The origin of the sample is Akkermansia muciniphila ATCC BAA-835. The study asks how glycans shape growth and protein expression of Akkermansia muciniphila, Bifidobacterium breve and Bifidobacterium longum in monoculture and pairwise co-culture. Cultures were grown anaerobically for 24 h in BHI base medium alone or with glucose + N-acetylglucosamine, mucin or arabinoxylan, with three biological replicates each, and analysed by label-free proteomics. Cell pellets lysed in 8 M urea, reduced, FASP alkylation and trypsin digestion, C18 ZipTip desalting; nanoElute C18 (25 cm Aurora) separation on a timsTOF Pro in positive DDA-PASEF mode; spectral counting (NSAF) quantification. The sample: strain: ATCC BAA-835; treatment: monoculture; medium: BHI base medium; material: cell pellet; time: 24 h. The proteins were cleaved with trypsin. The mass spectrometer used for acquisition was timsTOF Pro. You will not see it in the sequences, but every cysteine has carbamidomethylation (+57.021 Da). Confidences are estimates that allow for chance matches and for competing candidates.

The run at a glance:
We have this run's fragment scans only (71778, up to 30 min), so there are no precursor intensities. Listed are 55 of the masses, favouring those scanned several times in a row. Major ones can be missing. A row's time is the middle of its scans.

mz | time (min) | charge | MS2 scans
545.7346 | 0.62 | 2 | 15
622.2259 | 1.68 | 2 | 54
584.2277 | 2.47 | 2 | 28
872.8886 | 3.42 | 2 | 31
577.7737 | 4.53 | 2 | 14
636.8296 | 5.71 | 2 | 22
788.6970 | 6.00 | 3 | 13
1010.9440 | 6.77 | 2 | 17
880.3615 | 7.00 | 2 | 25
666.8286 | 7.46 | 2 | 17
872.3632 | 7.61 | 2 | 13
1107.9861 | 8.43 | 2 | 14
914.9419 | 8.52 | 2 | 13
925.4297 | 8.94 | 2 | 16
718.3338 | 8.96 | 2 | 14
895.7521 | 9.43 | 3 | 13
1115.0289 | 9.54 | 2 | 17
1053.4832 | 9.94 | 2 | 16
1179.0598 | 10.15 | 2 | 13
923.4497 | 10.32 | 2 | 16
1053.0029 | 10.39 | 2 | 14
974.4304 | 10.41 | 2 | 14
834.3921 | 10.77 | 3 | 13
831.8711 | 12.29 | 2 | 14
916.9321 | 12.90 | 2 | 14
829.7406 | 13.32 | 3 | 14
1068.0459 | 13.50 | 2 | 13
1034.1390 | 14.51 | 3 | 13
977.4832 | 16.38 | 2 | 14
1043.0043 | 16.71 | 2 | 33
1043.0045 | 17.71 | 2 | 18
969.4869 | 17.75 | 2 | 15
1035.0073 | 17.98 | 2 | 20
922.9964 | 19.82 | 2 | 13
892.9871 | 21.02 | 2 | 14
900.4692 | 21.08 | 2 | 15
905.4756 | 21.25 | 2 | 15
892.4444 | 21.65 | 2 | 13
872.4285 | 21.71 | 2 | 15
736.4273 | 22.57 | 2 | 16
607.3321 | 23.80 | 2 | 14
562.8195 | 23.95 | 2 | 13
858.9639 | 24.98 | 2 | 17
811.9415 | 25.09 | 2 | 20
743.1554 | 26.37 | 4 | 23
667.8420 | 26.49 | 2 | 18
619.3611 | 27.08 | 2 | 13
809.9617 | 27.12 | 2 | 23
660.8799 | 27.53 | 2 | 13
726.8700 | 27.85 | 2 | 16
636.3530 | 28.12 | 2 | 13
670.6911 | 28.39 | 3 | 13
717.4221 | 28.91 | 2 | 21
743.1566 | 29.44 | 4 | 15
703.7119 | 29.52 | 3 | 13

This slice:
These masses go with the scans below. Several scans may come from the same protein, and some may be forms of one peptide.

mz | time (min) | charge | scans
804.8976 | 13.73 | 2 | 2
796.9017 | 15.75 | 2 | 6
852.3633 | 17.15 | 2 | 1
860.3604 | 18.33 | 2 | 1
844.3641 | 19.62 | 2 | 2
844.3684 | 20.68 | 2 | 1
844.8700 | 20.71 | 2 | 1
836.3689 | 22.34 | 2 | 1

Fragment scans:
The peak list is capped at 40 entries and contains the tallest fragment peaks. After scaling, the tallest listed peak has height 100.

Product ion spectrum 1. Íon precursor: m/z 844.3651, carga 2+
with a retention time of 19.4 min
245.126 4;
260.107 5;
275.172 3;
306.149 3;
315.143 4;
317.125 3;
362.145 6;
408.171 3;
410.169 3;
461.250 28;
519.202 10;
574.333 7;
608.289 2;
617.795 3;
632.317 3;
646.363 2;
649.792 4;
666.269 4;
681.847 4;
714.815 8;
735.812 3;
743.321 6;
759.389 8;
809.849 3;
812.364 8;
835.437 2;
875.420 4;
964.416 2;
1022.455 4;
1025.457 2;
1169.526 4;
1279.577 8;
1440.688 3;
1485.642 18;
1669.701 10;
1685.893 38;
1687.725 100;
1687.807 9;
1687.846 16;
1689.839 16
Best hit: AMGMQFM(+15.99)DDAIWQK (0.99)
Protein: Twitching motility protein (Amuc_0166, B2ULW6)
Assigned peaks:
b3: 260.11
y2: 275.17
internal GMQ: 317.13
y3: 461.25
b5: 519.20
y4: 574.33
b6: 666.27
y11(2+): 714.82
y12(2+): 743.32
precursor-64(2+): 812.36
y7: 875.42
y8: 1022.46
y9: 1169.53
y10-18: 1279.58
y12: 1485.64
precursor: 1687.73

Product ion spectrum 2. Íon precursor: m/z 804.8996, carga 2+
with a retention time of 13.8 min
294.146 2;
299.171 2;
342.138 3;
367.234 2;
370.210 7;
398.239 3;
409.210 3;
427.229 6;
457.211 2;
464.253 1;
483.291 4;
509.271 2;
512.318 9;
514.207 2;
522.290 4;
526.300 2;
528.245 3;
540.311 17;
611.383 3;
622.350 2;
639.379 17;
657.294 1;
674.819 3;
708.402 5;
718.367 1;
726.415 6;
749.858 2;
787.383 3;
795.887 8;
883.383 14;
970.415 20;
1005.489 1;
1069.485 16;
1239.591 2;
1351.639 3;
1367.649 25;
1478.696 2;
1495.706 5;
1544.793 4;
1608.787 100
Best hit: LQQGIVSPEEAYM(+15.99)K (0.99)
Protein: Twitching motility protein (Amuc_0166, B2ULW6)
Assigned peaks:
y2: 294.15
internal QGI: 299.17
b3: 370.21
internal QGIV: 398.24
b4: 427.23
y3: 457.21
y4-64: 464.25
a5: 512.32
y4: 528.25
b5: 540.31
a6: 611.38
b6-17: 622.35
b6: 639.38
y5: 657.29
b7-18: 708.40
b7: 726.42
precursor-18(2+): 795.89
y7: 883.38
y8: 970.42
y9-64: 1005.49
y9: 1069.49
y11: 1239.59
y12: 1367.65
y13-17: 1478.70
y13: 1495.71
precursor: 1608.79

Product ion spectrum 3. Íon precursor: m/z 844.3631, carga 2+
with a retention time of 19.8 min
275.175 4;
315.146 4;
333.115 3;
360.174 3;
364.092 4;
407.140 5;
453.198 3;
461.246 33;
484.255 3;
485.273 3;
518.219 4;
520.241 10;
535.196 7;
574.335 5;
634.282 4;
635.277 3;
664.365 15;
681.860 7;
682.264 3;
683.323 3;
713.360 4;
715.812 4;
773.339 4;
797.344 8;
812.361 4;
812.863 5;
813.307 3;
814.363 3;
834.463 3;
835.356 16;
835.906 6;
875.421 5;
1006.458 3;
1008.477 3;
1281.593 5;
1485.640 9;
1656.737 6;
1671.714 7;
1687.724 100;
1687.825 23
Same precursor as scan 1 and at about the same time. A modification may sit on another residue here, which would move the fragments between the two sites. Shared peaks include that scan's y2, y3, y4, y7 and y12.
Best hit: AMGM(+15.99)QFMDDAIWQK (0.70); or SMGMQFMDDAIWQK (0.30)
More than one sequence is compatible with the scan.
Protein: Twitching motility protein (Amuc_0166, B2ULW6), if the peptide is right
Assigned peaks, taking the likeliest candidate:
y2: 275.18
b4: 407.14
y3: 461.25
b5: 535.20
y4: 574.34
b6: 682.26
precursor-64(2+): 812.36
precursor-64(2+) isotope: 812.86
b7: 813.31
precursor-18(2+): 835.36
y7: 875.42
y8: 1006.46
y10: 1281.59
y12: 1485.64
precursor: 1687.72

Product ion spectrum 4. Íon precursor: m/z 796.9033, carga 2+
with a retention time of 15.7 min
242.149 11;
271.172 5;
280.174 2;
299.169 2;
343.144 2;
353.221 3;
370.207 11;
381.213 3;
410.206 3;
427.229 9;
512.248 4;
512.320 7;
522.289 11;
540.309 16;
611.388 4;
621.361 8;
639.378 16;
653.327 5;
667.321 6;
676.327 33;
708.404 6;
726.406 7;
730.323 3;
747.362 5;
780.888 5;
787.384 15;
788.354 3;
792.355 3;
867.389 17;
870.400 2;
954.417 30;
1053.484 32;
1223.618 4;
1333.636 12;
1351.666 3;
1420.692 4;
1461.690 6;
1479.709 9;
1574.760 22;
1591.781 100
Against scan 2, the neutral mass is about 15.99 Da lighter. Shared peaks include scan 2's b3, b4, b5, b6 and b7. Shifted by that mass: scan 2's y4 to 512.25, y7 to 867.39, y8 to 954.42, y9 to 1053.48, y12 to 1351.67.
Best hit: LQQGIVSPEEAYMK (0.99)
Protein: Twitching motility protein (Amuc_0166, B2ULW6)
Assigned peaks:
b2: 242.15
internal QGI: 299.17
b3: 370.21
b4-17: 410.21
b4: 427.23
y4: 512.25
b5: 540.31
a6: 611.39
b6-18: 621.36
b6: 639.38
y12-18(2+): 667.32
y12(2+): 676.33
b7-18: 708.40
b7: 726.41
y7: 867.39
y8: 954.42
y9: 1053.48
y12-18: 1333.64
y12: 1351.67
y13-18: 1461.69
y13: 1479.71

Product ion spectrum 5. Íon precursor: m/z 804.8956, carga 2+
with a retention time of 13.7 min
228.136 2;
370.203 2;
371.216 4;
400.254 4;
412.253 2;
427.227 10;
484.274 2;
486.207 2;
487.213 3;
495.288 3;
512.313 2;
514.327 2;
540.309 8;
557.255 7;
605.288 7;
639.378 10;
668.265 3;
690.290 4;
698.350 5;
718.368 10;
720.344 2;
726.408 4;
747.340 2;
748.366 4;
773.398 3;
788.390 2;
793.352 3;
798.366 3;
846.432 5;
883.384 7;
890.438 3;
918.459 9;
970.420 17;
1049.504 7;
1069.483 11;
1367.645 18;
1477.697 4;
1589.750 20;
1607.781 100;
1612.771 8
Same precursor as scan 2 and at about the same time. Shared peaks include that scan's b4, b5, b6, b7, y7, y8, y9 and y12.
Best hit: LQQGIVSPEEAYM(+15.99)K (0.99)
Protein: Twitching motility protein (Amuc_0166, B2ULW6)
Assigned peaks:
b3: 370.20
b4: 427.23
a5: 512.31
b5: 540.31
b6: 639.38
b7: 726.41
y13(2+): 748.37
y7: 883.38
y8: 970.42
y9: 1069.48
y12: 1367.65
y13-18: 1477.70

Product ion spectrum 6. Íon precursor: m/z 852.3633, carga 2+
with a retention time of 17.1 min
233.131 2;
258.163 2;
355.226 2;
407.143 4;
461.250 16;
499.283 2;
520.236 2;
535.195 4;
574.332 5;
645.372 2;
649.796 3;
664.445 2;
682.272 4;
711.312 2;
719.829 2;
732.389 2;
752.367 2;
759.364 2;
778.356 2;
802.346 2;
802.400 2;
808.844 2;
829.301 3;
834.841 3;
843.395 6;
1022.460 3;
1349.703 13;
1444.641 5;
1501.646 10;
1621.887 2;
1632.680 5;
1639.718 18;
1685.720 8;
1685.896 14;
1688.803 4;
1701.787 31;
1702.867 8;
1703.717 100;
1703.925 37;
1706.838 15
Compared with scan 1, the neutral mass is about 16.00 Da heavier. Recurring here: that scan's y3, y4 and y8. Moved by the same mass: that scan's b5 to 535.20, b6 to 682.27, y12 to 1501.65.
Best hit: AMGM(+15.99)QFM(+15.99)DDAIWQK (0.98)
Protein: Twitching motility protein (Amuc_0166, B2ULW6)
Assigned peaks:
b4: 407.14
y3: 461.25
b5: 535.20
y4: 574.33
y5: 645.37
b6: 682.27
b7: 829.30
y8: 1022.46
y11: 1444.64
y12: 1501.65
y13: 1632.68
precursor: 1703.72

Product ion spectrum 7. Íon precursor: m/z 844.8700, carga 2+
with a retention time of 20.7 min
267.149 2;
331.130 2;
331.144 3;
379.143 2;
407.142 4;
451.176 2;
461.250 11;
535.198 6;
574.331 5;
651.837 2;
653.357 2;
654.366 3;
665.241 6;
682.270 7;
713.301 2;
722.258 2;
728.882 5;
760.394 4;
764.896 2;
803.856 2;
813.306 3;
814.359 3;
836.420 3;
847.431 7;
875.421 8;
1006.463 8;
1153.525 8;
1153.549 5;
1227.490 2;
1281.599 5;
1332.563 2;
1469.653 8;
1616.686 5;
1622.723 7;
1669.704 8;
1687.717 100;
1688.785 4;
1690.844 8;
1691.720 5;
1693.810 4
Best hit: AM(+15.99)GMQFMDDAIWQK with an M+1 precursor (0.75); or SMGMQFMDDAIWQK with an M+1 precursor (0.15); or AMGM(+15.99)QFMDDAIWQK with an M+1 precursor (0.10)
Protein: Twitching motility protein (Amuc_0166, B2ULW6)
Assigned peaks, taking the likeliest candidate:
a4: 379.14
b4: 407.14
y3: 461.25
b5: 535.20
y4: 574.33
b6-17: 665.24
b6: 682.27
y6: 760.39
b7: 813.31
y7: 875.42
y8: 1006.46
y9: 1153.53
b11: 1227.49
y10: 1281.60
y12: 1469.65
y13: 1616.69
precursor: 1687.72

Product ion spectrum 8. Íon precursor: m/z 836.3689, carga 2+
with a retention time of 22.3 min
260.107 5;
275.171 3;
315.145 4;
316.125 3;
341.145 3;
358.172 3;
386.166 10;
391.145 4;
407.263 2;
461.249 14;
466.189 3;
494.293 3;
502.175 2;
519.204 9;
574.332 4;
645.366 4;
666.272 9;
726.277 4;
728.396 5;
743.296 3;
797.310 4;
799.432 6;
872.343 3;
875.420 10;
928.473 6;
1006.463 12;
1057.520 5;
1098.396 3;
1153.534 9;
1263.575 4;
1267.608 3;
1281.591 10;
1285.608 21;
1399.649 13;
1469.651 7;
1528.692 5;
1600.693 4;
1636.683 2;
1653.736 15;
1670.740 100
Against scan 1, the neutral mass is about 15.99 Da lighter. Shared peaks include that scan's b3, b5, b6, y2, y3, y4 and y7. Moved by the same mass: that scan's y8 to 1006.46, y9 to 1153.53, y12 to 1469.65.
Best hit: AMGMQFMDDAIWQK (0.99)
Protein: Twitching motility protein (Amuc_0166, B2ULW6)
Assigned peaks:
b3: 260.11
y2: 275.17
b4: 391.15
y3: 461.25
b5-17: 502.18
b5: 519.20
y4: 574.33
y5: 645.37
b6: 666.27
b7: 797.31
y7: 875.42
y8: 1006.46
b10: 1098.40
y9: 1153.53
y10-18: 1263.58
y10: 1281.59
y12: 1469.65
y13: 1600.69
Likely interfering peptide: AAENPMEEASFSFLK/2 at m/z 835.89, with b4 386.17, y3 407.26, y4 494.29, y6 728.40, b7 743.30, y7 799.43, b8 872.34, y8 928.47, y9 1057.52, y11 1285.61, y12 1399.65, y13 1528.69

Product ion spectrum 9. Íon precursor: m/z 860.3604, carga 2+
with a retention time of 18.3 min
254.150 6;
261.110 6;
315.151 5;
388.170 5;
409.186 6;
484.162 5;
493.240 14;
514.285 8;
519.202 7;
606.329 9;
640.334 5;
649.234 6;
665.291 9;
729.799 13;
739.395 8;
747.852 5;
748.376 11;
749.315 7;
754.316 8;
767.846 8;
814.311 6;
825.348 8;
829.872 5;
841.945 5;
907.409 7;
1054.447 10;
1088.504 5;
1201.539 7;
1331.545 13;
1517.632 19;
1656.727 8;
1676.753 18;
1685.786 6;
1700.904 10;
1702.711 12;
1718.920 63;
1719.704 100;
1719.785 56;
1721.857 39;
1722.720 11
Against scan 1, this peptide measures about 31.99 Da heavier. Shared peaks include scan 1's b5. Shifted by that mass: scan 1's y3 to 493.24, y4 to 606.33, y7 to 907.41, y8 to 1054.45, y12 to 1517.63.
Best hit: AMGMQFM(+15.99)DDAIW(+31.99)QK (0.85)
Protein: Twitching motility protein (Amuc_0166, B2ULW6)
Assigned peaks:
y3: 493.24
b5: 519.20
y4: 606.33
b6-17: 649.23
y10(2+): 665.29
y7: 907.41
y8: 1054.45
y12: 1517.63
precursor: 1719.70

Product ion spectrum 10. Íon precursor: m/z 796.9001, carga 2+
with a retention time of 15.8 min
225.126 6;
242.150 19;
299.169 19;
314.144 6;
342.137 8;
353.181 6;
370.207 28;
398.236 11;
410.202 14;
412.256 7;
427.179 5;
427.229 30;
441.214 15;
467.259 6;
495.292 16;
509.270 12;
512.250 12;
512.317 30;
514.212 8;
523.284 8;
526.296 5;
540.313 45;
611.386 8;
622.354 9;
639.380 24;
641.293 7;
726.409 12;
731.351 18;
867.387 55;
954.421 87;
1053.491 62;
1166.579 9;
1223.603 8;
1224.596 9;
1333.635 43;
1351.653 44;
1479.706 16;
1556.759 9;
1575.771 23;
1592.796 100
The same precursor as scan 4 and at about the same time. The peaks in common include that scan's b6, b7, y4, y7, y8, y9, y12 and y13.
Best hit: LQQGIVSPEEAYMK (0.99)
Protein: Twitching motility protein (Amuc_0166, B2ULW6)
Assigned peaks:
b2-17: 225.13
b2: 242.15
internal QGI: 299.17
internal QQG: 314.14
b3-17: 353.18
b3: 370.21
internal QGIV: 398.24
b4-17: 410.20
internal PEEA: 427.18
b4: 427.23
y3: 441.21
y4: 512.25
a5: 512.32
b5-17: 523.28
b5: 540.31
a6: 611.39
b6-17: 622.35
b6: 639.38
y5: 641.29
b7: 726.41
y13-18(2+): 731.35
y7: 867.39
y8: 954.42
y9: 1053.49
y10: 1166.58
y11: 1223.60
y11 isotope: 1224.60
y12-18: 1333.64
y12: 1351.65
y13: 1479.71
precursor: 1592.80

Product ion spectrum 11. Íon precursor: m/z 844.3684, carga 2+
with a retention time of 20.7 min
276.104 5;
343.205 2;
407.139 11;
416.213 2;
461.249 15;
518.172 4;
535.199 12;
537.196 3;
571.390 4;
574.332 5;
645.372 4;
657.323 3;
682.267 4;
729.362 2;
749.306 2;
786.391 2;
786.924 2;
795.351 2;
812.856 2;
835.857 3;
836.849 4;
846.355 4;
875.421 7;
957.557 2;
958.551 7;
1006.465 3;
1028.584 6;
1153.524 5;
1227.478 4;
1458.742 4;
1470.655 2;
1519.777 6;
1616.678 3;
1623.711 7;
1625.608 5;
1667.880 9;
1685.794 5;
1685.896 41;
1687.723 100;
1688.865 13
Best hit: SMGMQFMDDAIWQK (0.35); or AM(+15.99)GMQFMDDAIWQK (0.30); or AMGM(+15.99)QFMDDAIWQK (0.25)
Assigned peaks, taking the likeliest candidate:
b3: 276.10
b4: 407.14
y3: 461.25
b5-17: 518.17
b5: 535.20
y4: 574.33
y5: 645.37
b6: 682.27
precursor-17(2+): 835.86
y7: 875.42
y8: 1006.47
y9: 1153.52
b11: 1227.48
precursor: 1687.72

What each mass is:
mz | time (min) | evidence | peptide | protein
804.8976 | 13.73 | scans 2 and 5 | LQQGIVSPEEAYM(+15.99)K | Twitching motility protein (B2ULW6)
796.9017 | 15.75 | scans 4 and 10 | LQQGIVSPEEAYMK | Twitching motility protein (B2ULW6)
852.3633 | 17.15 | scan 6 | AMGM(+15.99)QFM(+15.99)DDAIWQK | Twitching motility protein (B2ULW6)
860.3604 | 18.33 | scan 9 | AMGMQFM(+15.99)DDAIW(+31.99)QK | Twitching motility protein (B2ULW6)
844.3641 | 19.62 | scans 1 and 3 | AMGMQFM(+15.99)DDAIWQK | Twitching motility protein (B2ULW6)
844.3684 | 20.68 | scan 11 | SMGMQFMDDAIWQK (only a guess) | -
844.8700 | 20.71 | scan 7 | AM(+15.99)GMQFMDDAIWQK with an M+1 precursor (modification uncertain) | Twitching motility protein (B2ULW6)
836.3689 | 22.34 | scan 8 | AMGMQFMDDAIWQK | Twitching motility protein (B2ULW6)

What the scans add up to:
- Scans 1, 2, 4, 5, 6, 7, 8, 9 and 10: 2 peptides of Twitching motility protein (Amuc_0166, B2ULW6). These scans cover residues 312-339 of its 364 residues. Scan 3 may belong here too.